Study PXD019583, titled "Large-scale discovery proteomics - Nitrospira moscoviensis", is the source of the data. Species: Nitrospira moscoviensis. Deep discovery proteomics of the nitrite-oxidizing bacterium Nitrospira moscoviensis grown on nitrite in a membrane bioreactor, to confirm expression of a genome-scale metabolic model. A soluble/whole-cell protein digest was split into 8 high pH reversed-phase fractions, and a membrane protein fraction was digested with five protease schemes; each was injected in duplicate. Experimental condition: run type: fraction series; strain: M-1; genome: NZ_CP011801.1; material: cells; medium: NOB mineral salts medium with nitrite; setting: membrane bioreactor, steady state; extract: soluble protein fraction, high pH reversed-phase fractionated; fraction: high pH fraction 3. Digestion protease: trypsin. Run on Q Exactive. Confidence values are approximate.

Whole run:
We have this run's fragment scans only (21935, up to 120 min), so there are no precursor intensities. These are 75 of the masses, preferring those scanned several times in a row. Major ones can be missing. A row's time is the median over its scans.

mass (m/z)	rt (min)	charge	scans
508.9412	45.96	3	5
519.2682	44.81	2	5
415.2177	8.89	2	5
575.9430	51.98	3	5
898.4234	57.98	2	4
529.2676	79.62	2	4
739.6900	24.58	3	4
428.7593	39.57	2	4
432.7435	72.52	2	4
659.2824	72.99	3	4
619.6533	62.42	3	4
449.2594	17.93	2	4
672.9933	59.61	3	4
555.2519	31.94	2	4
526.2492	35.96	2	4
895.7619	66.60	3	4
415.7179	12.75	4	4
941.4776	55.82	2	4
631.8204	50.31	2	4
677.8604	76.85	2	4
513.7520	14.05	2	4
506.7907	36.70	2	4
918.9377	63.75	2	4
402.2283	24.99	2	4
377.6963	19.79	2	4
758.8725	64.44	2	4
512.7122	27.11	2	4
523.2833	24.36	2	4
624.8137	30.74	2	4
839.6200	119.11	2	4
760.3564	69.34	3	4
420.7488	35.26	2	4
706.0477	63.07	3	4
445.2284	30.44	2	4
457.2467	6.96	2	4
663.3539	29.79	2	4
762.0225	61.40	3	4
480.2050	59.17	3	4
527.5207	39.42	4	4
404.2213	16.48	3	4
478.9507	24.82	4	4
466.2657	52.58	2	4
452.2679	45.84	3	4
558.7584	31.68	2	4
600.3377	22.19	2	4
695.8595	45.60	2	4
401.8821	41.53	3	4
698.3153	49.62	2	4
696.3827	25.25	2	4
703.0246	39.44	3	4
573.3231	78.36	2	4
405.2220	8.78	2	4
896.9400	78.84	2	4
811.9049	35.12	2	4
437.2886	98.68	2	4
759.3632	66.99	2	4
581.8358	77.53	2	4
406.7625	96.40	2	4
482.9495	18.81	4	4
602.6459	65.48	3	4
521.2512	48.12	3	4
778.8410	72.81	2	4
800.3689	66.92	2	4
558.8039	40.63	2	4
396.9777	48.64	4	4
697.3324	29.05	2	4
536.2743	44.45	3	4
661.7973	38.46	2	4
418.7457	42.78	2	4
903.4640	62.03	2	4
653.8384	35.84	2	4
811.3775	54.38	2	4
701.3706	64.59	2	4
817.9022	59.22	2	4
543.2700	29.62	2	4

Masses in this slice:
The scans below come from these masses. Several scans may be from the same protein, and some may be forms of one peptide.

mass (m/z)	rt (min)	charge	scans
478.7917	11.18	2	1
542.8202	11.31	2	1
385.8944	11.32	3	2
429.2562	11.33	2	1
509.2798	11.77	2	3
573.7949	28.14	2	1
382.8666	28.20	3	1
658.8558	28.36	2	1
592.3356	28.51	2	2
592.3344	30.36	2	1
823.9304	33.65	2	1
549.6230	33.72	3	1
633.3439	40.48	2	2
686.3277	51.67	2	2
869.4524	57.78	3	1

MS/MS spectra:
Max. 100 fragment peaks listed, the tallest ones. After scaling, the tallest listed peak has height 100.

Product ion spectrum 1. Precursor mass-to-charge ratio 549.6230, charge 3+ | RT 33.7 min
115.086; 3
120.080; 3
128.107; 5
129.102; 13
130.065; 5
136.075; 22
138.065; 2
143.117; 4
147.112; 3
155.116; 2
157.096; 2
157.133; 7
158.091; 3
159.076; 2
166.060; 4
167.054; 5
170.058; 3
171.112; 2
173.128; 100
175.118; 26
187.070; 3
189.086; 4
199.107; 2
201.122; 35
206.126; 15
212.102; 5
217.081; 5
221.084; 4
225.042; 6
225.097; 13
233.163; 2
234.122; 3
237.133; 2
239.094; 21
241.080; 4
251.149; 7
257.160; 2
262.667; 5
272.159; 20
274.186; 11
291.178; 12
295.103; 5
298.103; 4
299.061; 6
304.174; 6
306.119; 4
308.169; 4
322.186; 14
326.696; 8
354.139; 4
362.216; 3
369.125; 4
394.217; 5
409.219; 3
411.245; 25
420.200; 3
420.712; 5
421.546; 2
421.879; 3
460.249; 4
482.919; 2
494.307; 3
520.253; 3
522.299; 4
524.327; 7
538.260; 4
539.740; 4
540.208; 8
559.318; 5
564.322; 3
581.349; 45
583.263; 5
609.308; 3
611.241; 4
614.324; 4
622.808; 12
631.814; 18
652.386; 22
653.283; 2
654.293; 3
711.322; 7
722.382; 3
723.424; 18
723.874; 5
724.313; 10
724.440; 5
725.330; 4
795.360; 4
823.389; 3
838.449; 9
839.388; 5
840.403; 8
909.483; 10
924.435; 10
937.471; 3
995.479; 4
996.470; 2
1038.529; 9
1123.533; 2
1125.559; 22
Best candidate: TVAIHSEADAAGLHVR, 0.99
Protein: Biotin carboxylase (accC, A0A0K2GCB2)
Explained peaks: 173.128 a2, 581.349 y5, 201.122 b2, 175.118 y1, 411.245 y3, 1125.559 y11, 652.386 y6, 272.159 b3, 631.814 y12²⁺, 723.424 y7, 206.126 y3²⁺, 322.186 int AIH, 225.097 int HS, 291.178 y5²⁺, 622.808 y12-H2O²⁺, 274.186 y2, 924.435 b9, 909.483 y9, 1038.529 y10, 838.449 y8, 326.696 y6²⁺, 524.327 y4, 251.149 int IH, 262.667 y4²⁺, 394.217 y3-NH3, 217.081 int SE, 723.874 y14²⁺, 143.117 int VA-CO, 522.299 b5, 308.169 int GLH, 354.139 int HSE, 995.479 b10, 189.086 int SE-CO, 564.322 y5-NH3, 409.219 int AIHS, 187.070 int AD, 362.216 y7²⁺, 158.091 y1-NH3, 494.307 a5, 482.919 y14³⁺, 1123.533 b12, 159.076 int AD-CO, 257.160 y2-NH3, 171.112 int VA, 237.133 int HV

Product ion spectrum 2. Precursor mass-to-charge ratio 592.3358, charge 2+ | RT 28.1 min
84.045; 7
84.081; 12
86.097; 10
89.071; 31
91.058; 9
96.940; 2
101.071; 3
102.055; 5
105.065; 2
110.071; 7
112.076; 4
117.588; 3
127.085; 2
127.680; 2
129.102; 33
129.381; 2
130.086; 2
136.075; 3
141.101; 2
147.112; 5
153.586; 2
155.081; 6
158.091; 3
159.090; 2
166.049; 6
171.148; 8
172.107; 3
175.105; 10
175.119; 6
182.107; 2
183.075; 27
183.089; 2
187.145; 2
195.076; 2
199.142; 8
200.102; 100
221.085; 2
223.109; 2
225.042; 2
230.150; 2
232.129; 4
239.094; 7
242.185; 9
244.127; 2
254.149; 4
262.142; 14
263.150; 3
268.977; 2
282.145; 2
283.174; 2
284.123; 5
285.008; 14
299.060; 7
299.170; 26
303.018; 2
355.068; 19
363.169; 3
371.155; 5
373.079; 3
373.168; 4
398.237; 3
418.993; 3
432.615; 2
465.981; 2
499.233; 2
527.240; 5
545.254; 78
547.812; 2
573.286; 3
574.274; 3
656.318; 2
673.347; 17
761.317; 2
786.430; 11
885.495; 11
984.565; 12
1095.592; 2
Best candidate: AQVVLKPGES[+27.9949]K, 0.90
Protein: EfeO-type cupredoxin-like domain-containing protein (NITMOv2_4492, A0A0K2GIV1)
Explained peaks: 200.102 b2, 545.254 y5, 129.102 y1-H2O, 183.075 b2-NH3, 299.170 b3, 673.347 y6, 84.081 imm K-NH3, 984.565 y9, 885.495 y8, 786.430 y7, 86.097 imm L/I, 242.185 int LK, 171.148 int VV-CO, 199.142 int VV, 84.045 imm E-H2O, 155.081 int PG, 527.240 y5-H2O, 284.123 int PGE, 147.112 y1, 102.055 imm E, 373.168 y3-H2O, 172.107 a2, 398.237 b4, 101.071 imm Q, 283.174 int KPG, 130.086 y1-NH3, 547.812 y10-H2O²⁺, 244.127 y2-H2O, 656.318 y6-NH3, 282.145 b3-NH3, 1095.592 y10-NH3, 127.085 int PG-CO

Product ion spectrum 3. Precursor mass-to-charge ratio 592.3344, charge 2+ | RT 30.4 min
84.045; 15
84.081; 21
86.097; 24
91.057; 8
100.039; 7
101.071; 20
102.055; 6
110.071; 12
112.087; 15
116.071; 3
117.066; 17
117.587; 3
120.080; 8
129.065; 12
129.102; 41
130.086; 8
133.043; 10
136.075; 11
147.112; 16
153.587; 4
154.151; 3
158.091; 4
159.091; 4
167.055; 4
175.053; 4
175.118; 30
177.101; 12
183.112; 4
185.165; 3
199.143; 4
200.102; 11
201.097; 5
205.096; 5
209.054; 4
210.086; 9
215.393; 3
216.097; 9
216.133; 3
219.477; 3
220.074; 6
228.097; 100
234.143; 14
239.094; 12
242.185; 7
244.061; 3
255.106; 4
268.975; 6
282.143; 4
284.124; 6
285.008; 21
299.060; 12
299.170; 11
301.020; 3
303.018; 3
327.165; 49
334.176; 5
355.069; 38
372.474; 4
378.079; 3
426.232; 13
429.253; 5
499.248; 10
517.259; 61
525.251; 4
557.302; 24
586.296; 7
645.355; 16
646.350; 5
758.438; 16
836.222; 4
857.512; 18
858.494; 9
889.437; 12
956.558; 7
Best candidate: [+27.9949]-AQVVLKPGESK, 0.90
Protein: EfeO-type cupredoxin-like domain-containing protein (NITMOv2_4492, A0A0K2GIV1)
Explained peaks: 228.097 b2, 517.259 y5, 327.165 b3, 129.102 y1-H2O, 86.097 imm L/I, 84.081 imm K-NH3, 101.071 imm Q, 857.512 y8, 645.355 y6, 147.112 y1, 758.438 y7, 84.045 imm E-H2O, 234.143 y2, 426.232 b4, 200.102 a2, 299.170 a3, 499.248 y5-H2O, 210.086 b2-H2O, 130.086 y1-NH3, 100.039 b1, 242.185 int LK, 102.055 imm E, 284.124 int PGE, 429.253 y8²⁺, 199.143 int VV, 216.133 y2-H2O

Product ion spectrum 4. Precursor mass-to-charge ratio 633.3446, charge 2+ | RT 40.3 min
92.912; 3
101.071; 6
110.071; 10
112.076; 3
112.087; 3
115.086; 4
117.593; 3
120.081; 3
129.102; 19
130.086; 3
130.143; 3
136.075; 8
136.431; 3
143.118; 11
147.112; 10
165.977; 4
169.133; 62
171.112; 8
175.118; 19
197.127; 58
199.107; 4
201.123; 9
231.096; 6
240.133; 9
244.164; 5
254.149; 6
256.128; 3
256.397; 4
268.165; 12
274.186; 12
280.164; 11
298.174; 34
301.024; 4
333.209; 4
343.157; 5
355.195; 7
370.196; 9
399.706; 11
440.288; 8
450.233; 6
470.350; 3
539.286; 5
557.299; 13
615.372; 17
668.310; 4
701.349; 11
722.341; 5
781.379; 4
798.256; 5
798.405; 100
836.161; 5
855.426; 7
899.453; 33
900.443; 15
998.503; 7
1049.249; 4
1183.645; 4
Best candidate: GLPVTPGSPGEVR, 0.99
Protein: Biotin carboxylase (accC, A0A0K2GCB2)
Explained peaks: 798.405 y8, 298.174 int PVT, 899.453 y9, 175.118 y1, 557.299 y5, 274.186 y2, 268.165 b3, 399.706 y8²⁺, 143.118 a2, 701.349 y7, 280.164 int PVT-H2O, 171.112 b2, 355.195 int VTPG, 450.233 y9²⁺, 539.286 y5-H2O, 343.157 int TPGS, 781.379 y8-NH3, 256.128 int TPG, 112.087 imm R-NH3

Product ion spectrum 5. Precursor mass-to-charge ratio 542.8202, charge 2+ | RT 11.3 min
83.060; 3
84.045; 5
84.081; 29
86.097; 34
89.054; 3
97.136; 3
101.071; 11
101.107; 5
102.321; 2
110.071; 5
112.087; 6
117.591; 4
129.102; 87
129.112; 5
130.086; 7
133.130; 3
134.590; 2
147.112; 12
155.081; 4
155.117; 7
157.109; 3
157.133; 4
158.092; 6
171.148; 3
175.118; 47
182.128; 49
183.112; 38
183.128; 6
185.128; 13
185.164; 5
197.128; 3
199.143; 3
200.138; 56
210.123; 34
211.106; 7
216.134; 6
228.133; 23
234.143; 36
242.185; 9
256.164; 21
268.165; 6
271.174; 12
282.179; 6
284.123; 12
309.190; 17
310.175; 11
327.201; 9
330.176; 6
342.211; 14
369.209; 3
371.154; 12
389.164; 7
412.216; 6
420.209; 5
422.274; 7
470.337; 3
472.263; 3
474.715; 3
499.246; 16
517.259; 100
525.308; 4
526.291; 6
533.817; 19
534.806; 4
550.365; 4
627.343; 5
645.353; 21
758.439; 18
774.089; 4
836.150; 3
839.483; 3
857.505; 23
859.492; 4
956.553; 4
Against scan 3, this peptide measures about 99.03 Da lighter. The peaks in common include scan 3's y1, y2, y5, y6, y7 and y8. Moved by the same mass: that scan's b3 to 228.133 (b2 here), b4 to 327.201 (b3 here).
Best candidate: QVVLKPGESK, 0.99
Protein: EfeO-type cupredoxin-like domain-containing protein (NITMOv2_4492, A0A0K2GIV1)
Explained peaks: 517.259 y5, 129.102 y1-H2O, 200.138 a2, 234.143 y2, 210.123 b2-H2O, 86.097 imm L/I, 84.081 imm K-NH3, 857.505 y8, 228.133 b2, 645.353 y6, 533.817 parent-H2O²⁺, 758.439 y7, 309.190 b3-H2O, 499.246 y5-H2O, 284.123 int PGE, 371.154 int PGES, 147.112 y1, 310.175 b3-NH3, 101.071 a1, 242.185 int LK, 327.201 b3, 130.086 y1-NH3, 211.106 b2-NH3, 422.274 b4-H2O, 216.134 y2-H2O, 412.216 int KPGE, 84.045 imm E-H2O, 420.209 y4, 627.343 y6-H2O, 101.107 imm K, 155.081 int PG, 550.365 b5-H2O, 199.143 int VV, 171.148 int VV-CO

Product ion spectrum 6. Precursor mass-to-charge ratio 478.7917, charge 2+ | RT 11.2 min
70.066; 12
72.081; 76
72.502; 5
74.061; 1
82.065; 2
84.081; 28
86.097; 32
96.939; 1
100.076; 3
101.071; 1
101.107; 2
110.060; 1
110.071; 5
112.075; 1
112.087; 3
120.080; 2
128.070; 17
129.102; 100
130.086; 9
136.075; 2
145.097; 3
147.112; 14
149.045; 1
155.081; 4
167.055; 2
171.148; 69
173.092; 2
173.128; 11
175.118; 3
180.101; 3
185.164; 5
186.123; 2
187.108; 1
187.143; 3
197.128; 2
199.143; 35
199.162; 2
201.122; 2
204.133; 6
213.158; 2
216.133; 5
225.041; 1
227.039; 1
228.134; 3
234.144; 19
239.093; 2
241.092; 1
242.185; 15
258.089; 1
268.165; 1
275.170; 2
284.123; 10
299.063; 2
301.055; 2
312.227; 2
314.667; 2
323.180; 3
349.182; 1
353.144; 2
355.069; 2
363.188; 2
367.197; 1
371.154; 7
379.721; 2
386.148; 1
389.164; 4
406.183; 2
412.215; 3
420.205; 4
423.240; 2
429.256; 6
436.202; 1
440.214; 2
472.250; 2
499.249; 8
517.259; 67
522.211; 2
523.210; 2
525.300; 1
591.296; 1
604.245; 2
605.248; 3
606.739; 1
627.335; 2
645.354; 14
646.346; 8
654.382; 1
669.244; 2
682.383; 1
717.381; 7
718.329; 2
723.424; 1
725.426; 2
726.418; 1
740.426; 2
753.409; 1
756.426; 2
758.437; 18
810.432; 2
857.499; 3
Relative to scan 5, this peptide measures about 128.06 Da lighter. The peaks in common include scan 5's y1, y2, y4, y5, y6, y7 and y8. Moved by the same mass: scan 5's b3 to 199.143 (b2 here).
Best candidate: VVLKPGESK, 0.99
Protein: EfeO-type cupredoxin-like domain-containing protein (NITMOv2_4492, A0A0K2GIV1)
Explained peaks: 129.102 y1-H2O, 72.081 imm V, 171.148 a2, 517.259 y5, 199.143 b2, 86.097 imm L/I, 84.081 imm K-NH3, 234.144 y2, 758.437 y7, 242.185 int LK, 645.354 y6, 147.112 y1, 70.066 imm P, 284.123 int PGE, 130.086 y1-NH3, 499.249 y5-H2O, 371.154 int PGES, 429.256 y8²⁺, 185.164 int VL-CO, 216.133 y2-H2O, 155.081 int PG, 420.205 y4, 412.215 int KPGE, 857.499 y8, 323.180 y6²⁺, 312.227 b3, 740.426 y7-H2O, 101.107 imm K, 213.158 int VL, 363.188 y3, 379.721 y7²⁺, 314.667 y6-NH3²⁺

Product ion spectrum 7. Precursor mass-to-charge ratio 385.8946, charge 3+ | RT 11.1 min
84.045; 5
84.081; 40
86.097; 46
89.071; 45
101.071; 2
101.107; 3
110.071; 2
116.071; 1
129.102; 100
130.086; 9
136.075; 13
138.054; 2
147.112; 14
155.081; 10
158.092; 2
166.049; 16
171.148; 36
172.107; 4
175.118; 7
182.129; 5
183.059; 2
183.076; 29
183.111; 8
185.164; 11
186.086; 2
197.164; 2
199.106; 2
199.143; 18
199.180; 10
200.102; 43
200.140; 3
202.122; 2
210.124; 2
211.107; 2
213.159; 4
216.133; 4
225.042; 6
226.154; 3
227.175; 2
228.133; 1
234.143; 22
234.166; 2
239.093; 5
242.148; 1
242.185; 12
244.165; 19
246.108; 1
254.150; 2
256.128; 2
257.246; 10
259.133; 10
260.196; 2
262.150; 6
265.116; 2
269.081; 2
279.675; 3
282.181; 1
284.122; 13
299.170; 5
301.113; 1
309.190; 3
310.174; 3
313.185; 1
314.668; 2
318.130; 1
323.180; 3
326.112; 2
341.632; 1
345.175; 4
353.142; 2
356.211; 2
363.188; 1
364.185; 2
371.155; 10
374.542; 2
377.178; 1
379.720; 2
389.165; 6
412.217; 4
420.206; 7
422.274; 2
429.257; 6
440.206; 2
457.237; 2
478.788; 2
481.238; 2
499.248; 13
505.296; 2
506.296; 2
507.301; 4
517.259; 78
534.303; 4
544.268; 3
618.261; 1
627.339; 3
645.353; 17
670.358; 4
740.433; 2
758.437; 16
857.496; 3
Compared with scan 3, this peptide measures about 27.99 Da lighter. Shared peaks include scan 3's y1, y2, y5, y6, y7 and y8²⁺. Shifted by that mass: scan 3's b2 to 200.102, b3 to 299.170.
Best candidate: AQVVLKPGESK, 0.99
Protein: EfeO-type cupredoxin-like domain-containing protein (NITMOv2_4492, A0A0K2GIV1)
Explained peaks: 129.102 y1-H2O, 517.259 y5, 86.097 imm L/I, 200.102 b2, 84.081 imm K-NH3, 171.148 int VV-CO, 183.076 b2-NH3, 234.143 y2, 199.143 int VV, 645.353 y6, 758.437 y7, 147.112 y1, 284.122 int PGE, 499.248 y5-H2O, 242.185 int LK, 185.164 int VL-CO, 155.081 int PG, 259.133 y5²⁺, 371.155 int PGES, 130.086 y1-NH3, 420.206 y4, 429.257 y8²⁺, 299.170 b3, 84.045 imm E-H2O, 216.133 y2-H2O, 412.217 int KPGE, 172.107 a2, 534.303 y10-NH3²⁺, 345.175 y3-H2O, 213.159 int VL, 200.140 int QV-CO, 627.339 y6-H2O, 101.107 imm K, 323.180 y6²⁺, 226.154 int KP, 101.071 imm Q, 740.433 y7-H2O, 379.720 y7²⁺, 478.788 y9²⁺, 314.668 y6-NH3²⁺, 363.188 y3, 228.133 int QV

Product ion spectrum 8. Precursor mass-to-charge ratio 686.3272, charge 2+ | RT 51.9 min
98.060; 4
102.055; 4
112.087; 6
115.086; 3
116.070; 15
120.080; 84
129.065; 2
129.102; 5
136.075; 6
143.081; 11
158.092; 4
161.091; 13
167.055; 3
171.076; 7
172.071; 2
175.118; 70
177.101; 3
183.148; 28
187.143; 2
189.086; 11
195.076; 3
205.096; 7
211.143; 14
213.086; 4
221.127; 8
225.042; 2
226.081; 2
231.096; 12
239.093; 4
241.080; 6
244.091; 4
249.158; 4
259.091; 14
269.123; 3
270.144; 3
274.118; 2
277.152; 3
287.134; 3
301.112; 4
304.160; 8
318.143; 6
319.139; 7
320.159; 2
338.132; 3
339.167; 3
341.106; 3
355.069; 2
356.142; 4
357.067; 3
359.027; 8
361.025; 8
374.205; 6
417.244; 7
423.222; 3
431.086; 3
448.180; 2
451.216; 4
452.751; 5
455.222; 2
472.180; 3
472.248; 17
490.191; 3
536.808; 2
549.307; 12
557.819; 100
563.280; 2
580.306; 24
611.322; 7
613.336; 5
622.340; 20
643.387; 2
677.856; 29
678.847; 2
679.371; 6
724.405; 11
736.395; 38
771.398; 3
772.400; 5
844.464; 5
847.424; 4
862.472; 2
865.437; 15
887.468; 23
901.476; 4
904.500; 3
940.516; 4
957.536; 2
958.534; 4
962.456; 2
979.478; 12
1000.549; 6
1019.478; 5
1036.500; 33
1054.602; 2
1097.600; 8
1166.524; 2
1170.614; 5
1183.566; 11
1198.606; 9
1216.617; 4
Best candidate: STFGNEGVYLER, 0.99
Protein: Biotin carboxylase (accC, A0A0K2GCB2)
Explained peaks: 120.080 imm F, 175.118 y1, 736.395 y6, 1036.500 y9, 580.306 y4, 865.437 y7, 161.091 a2, 979.478 y8, 1183.566 y10, 189.086 b2, 304.160 y2, 171.076 b2-H2O, 417.244 y3, 319.139 int FGN, 205.096 int FG, 112.087 imm R-NH3, 136.075 imm Y, 679.371 y5, 318.143 b3-H2O, 1019.478 y9-NH3, 244.091 int NE, 249.158 int YL-CO, 847.424 y7-H2O, 102.055 imm E, 158.092 y1-NH3, 301.112 int GNE, 287.134 y2-NH3, 277.152 int YL, 177.101 int FG-CO, 490.191 b5-NH3, 172.071 int GN, 962.456 y8-NH3, 226.081 int NE-H2O, 320.159 int GVY, 448.180 int FGNE, 563.280 y4-NH3

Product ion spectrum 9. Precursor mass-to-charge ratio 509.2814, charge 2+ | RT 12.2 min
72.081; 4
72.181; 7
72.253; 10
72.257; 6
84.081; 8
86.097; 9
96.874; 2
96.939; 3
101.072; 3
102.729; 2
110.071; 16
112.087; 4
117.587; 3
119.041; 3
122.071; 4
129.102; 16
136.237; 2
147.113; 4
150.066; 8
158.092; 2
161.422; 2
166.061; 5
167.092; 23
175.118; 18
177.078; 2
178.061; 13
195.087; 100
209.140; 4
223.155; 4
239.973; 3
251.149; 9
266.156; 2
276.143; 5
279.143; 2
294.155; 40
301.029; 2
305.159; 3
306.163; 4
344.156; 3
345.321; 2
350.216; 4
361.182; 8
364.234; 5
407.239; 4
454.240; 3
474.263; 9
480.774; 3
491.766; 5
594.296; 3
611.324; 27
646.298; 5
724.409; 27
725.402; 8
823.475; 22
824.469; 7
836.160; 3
Best candidate: GHVIHLGER, 0.99
Protein: Biotin carboxylase (accC, A0A0K2GCB2)
Explained peaks: 195.087 b2, 294.155 b3, 611.324 y5, 724.409 y6, 167.092 a2, 823.475 y7, 175.118 y1, 110.071 imm H, 86.097 imm L/I, 251.149 int IH, 474.263 y4, 361.182 y3, 364.234 int IHL, 276.143 b3-H2O, 112.087 imm R-NH3, 350.216 int HVI, 306.163 y5²⁺, 72.081 imm V, 407.239 b4, 223.155 int IH-CO, 594.296 y5-NH3, 344.156 y3-NH3, 480.774 y8²⁺, 158.092 y1-NH3, 177.078 b2-H2O

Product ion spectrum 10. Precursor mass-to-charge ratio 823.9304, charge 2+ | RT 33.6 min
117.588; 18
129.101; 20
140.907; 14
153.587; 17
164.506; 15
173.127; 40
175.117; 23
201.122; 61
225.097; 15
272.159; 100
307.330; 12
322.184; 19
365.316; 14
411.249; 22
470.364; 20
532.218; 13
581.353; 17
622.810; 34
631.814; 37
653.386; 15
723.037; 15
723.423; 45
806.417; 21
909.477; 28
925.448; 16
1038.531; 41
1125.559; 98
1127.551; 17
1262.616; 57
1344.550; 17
The same neutral mass as scan 1, in a different charge state and at about the same time. The peaks in common include scan 1's y1, y3, y5, y7, y9, y10, y11 and y12²⁺.
Best candidate: TVAIHSEADAAGLHVR, 0.99
Protein: Biotin carboxylase (accC, A0A0K2GCB2)
Explained peaks: 272.159 b3, 1125.559 y11, 201.122 b2, 1262.616 y12, 723.423 y7, 1038.531 y10, 173.127 a2, 631.814 y12²⁺, 622.810 y12-H2O²⁺, 909.477 y9, 175.117 y1, 411.249 y3, 322.184 int AIH, 581.353 y5, 225.097 int HS

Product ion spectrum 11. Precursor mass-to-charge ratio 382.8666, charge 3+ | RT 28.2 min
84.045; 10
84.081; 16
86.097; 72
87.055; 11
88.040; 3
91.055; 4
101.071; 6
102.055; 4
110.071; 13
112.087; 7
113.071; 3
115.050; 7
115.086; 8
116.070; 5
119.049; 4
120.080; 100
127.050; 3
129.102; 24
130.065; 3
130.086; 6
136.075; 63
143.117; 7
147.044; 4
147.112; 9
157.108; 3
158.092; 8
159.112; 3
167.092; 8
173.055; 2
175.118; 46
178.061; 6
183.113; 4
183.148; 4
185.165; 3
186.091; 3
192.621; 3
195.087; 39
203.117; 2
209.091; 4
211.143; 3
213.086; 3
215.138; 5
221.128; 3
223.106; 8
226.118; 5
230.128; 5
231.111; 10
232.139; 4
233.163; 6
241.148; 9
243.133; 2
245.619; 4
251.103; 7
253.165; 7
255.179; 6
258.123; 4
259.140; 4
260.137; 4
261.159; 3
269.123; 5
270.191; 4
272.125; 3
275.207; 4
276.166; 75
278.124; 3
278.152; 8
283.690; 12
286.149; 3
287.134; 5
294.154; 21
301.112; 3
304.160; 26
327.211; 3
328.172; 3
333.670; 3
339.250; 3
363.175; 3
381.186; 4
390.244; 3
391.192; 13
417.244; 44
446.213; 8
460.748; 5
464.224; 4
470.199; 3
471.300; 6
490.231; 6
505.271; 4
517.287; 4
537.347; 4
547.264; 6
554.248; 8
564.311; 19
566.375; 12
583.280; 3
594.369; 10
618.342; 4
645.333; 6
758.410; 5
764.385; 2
Best candidate: GHVSTTFLER, 0.99
Protein: Biotin carboxylase (accC, A0A0K2GCB2)
Explained peaks: 120.080 imm F, 86.097 imm L/I, 175.118 y1, 417.244 y3, 195.087 b2, 304.160 y2, 294.154 b3, 564.311 y4, 110.071 imm H, 84.045 imm E-H2O, 158.092 y1-NH3, 167.092 a2, 112.087 imm R-NH3, 233.163 int FL-CO, 287.134 y2-NH3, 215.138 int LE-CO, 102.055 imm E, 464.224 b5-H2O, 381.186 b4, 363.175 b4-H2O, 286.149 y2-H2O, 261.159 int FL, 157.108 y1-H2O, 583.280 b6, 243.133 int LE

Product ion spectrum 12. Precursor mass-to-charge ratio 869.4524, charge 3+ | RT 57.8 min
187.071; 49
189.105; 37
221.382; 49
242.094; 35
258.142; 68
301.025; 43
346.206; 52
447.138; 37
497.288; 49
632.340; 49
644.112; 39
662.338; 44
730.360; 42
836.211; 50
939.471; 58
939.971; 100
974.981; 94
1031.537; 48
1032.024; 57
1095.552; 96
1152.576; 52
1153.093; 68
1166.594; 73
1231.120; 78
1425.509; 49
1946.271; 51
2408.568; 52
Best candidate: RGLPVTPGSPGEVRSEEEALQAAQK, 0.90
Protein: Biotin carboxylase (accC, A0A0K2GCB2)
Explained peaks: 939.971 b18²⁺ iso1, 1095.552 b21²⁺, 974.981 b19²⁺, 1166.594 b23²⁺, 258.142 y2-NH3, 939.471 b18²⁺, 346.206 y3, 1031.537 b20²⁺

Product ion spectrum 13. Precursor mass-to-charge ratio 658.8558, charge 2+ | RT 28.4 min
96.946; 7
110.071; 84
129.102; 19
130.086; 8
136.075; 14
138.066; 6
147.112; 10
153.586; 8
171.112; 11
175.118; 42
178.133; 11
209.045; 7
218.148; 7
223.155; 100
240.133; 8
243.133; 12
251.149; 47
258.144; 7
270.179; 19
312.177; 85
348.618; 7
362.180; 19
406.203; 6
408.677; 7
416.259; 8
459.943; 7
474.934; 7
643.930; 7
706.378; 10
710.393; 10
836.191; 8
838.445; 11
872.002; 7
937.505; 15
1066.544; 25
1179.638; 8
Best candidate: HIEVQVLADHR, 0.99
Protein: Biotin carboxylase (accC, A0A0K2GCB2)
Explained peaks: 223.155 a2, 312.177 y2, 110.071 imm H, 251.149 b2, 175.118 y1, 1066.544 y9, 362.180 b3-H2O, 937.505 y8, 243.133 int IE, 838.445 y7, 706.378 b6, 710.393 y6, 1179.638 y10

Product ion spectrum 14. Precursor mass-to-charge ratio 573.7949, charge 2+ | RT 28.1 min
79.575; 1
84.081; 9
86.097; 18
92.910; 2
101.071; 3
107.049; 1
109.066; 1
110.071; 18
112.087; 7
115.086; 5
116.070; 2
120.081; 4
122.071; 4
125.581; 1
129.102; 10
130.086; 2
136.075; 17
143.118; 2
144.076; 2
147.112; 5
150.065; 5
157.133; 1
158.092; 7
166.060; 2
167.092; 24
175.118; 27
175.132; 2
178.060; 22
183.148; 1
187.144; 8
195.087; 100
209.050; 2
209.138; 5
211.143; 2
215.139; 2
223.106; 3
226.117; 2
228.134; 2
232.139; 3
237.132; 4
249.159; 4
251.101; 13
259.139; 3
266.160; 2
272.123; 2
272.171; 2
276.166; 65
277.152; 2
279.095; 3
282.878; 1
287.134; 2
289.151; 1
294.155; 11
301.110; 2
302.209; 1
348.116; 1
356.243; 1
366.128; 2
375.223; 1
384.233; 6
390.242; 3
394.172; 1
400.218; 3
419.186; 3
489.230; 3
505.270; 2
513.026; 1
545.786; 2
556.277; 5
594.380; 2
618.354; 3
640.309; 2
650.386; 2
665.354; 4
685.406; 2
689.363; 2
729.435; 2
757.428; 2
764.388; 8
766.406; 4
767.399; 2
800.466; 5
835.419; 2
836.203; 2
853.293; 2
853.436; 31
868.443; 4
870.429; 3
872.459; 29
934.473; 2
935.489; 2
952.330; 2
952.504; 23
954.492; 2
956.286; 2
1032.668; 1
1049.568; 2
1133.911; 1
Same neutral mass as scan 11, in a different charge state and at about the same time. Recurring here: scan 11's b2, b3 and y1.
Best candidate: GHVSTTFLER, 0.99
Protein: Biotin carboxylase (accC, A0A0K2GCB2)
Explained peaks: 195.087 b2, 853.436 y7, 175.118 y1, 167.092 a2, 952.504 y8, 86.097 imm L/I, 110.071 imm H, 294.155 b3, 112.087 imm R-NH3, 158.092 y1-NH3, 209.138 int HV-CO, 120.081 imm F, 766.406 y6, 237.132 int HV, 665.354 y5, 400.218 y3-NH3, 835.419 y7-H2O, 266.160 a3, 287.134 y2-NH3

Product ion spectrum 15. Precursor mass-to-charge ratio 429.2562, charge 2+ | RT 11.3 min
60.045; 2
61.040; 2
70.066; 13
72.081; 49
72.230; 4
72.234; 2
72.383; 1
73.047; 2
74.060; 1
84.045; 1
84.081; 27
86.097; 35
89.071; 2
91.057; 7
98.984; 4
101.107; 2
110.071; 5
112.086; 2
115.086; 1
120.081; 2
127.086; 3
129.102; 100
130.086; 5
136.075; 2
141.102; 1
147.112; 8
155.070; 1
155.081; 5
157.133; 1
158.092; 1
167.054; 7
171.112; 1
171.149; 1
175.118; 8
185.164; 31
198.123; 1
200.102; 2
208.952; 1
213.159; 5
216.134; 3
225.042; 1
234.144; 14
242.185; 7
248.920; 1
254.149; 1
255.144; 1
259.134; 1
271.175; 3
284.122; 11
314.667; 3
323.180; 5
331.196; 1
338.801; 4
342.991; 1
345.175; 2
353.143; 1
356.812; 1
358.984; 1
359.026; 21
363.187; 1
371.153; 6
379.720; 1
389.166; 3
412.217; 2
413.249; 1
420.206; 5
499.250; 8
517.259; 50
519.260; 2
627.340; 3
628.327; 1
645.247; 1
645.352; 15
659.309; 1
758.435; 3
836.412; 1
Relative to scan 6, this peptide measures about 99.07 Da lighter. Recurring here: that scan's y2, y3, y4, y5, y6, y6²⁺, y7 and y7²⁺. Shifted by that mass: scan 6's b3 to 213.159 (b2 here).
Best candidate: VLKPGESK, 0.99
Protein: EfeO-type cupredoxin-like domain-containing protein (NITMOv2_4492, A0A0K2GIV1)
Explained peaks: 129.102 y1-H2O, 517.259 y5, 72.081 imm V, 86.097 imm L/I, 185.164 a2, 84.081 imm K-NH3, 645.352 y6, 234.144 y2, 70.066 imm P, 284.122 int PGE, 499.250 y5-H2O, 147.112 y1, 242.185 int LK, 371.153 int PGES, 420.206 y4, 155.081 int PG, 213.159 b2, 130.086 y1-NH3, 323.180 y6²⁺, 627.340 y6-H2O, 314.667 y6-NH3²⁺, 216.134 y2-H2O, 127.086 int PG-CO, 758.435 y7, 412.217 int KPGE, 345.175 y3-H2O, 101.107 imm K, 60.045 imm S, 628.327 y6-NH3, 363.187 y3, 259.134 y5²⁺, 84.045 imm E-H2O, 379.720 y7²⁺

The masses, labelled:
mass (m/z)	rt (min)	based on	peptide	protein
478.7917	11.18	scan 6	VVLKPGESK	EfeO-type cupredoxin-like domain-containing protein (A0A0K2GIV1)
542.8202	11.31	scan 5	QVVLKPGESK	EfeO-type cupredoxin-like domain-containing protein (A0A0K2GIV1)
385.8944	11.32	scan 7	AQVVLKPGESK	EfeO-type cupredoxin-like domain-containing protein (A0A0K2GIV1)
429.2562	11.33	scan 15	VLKPGESK	EfeO-type cupredoxin-like domain-containing protein (A0A0K2GIV1)
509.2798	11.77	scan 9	GHVIHLGER	accC
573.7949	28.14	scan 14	GHVSTTFLER	accC
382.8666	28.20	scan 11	GHVSTTFLER	accC
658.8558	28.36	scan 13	HIEVQVLADHR	accC
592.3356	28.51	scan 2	AQVVLKPGES[+27.9949]K	EfeO-type cupredoxin-like domain-containing protein (A0A0K2GIV1)
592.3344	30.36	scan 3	[+27.9949]-AQVVLKPGESK	EfeO-type cupredoxin-like domain-containing protein (A0A0K2GIV1)
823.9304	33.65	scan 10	TVAIHSEADAAGLHVR	accC
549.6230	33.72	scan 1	TVAIHSEADAAGLHVR	accC
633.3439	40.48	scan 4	GLPVTPGSPGEVR	accC
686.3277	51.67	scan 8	STFGNEGVYLER	accC
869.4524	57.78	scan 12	RGLPVTPGSPGEVRSEEEALQAAQK	accC

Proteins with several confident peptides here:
- Scans 1, 4, 8, 9, 10, 11, 12, 13 and 14: 7 peptides of Biotin carboxylase (accC, A0A0K2GCB2). These scans cover residues 28-43, 126-150, 190-201, 208-227 and 433-442 of its 446 residues.
- Scans 2, 3, 5, 6, 7 and 15: 4 peptides of EfeO-type cupredoxin-like domain-containing protein (NITMOv2_4492, A0A0K2GIV1). These scans cover residues 112-122 of its 159 residues.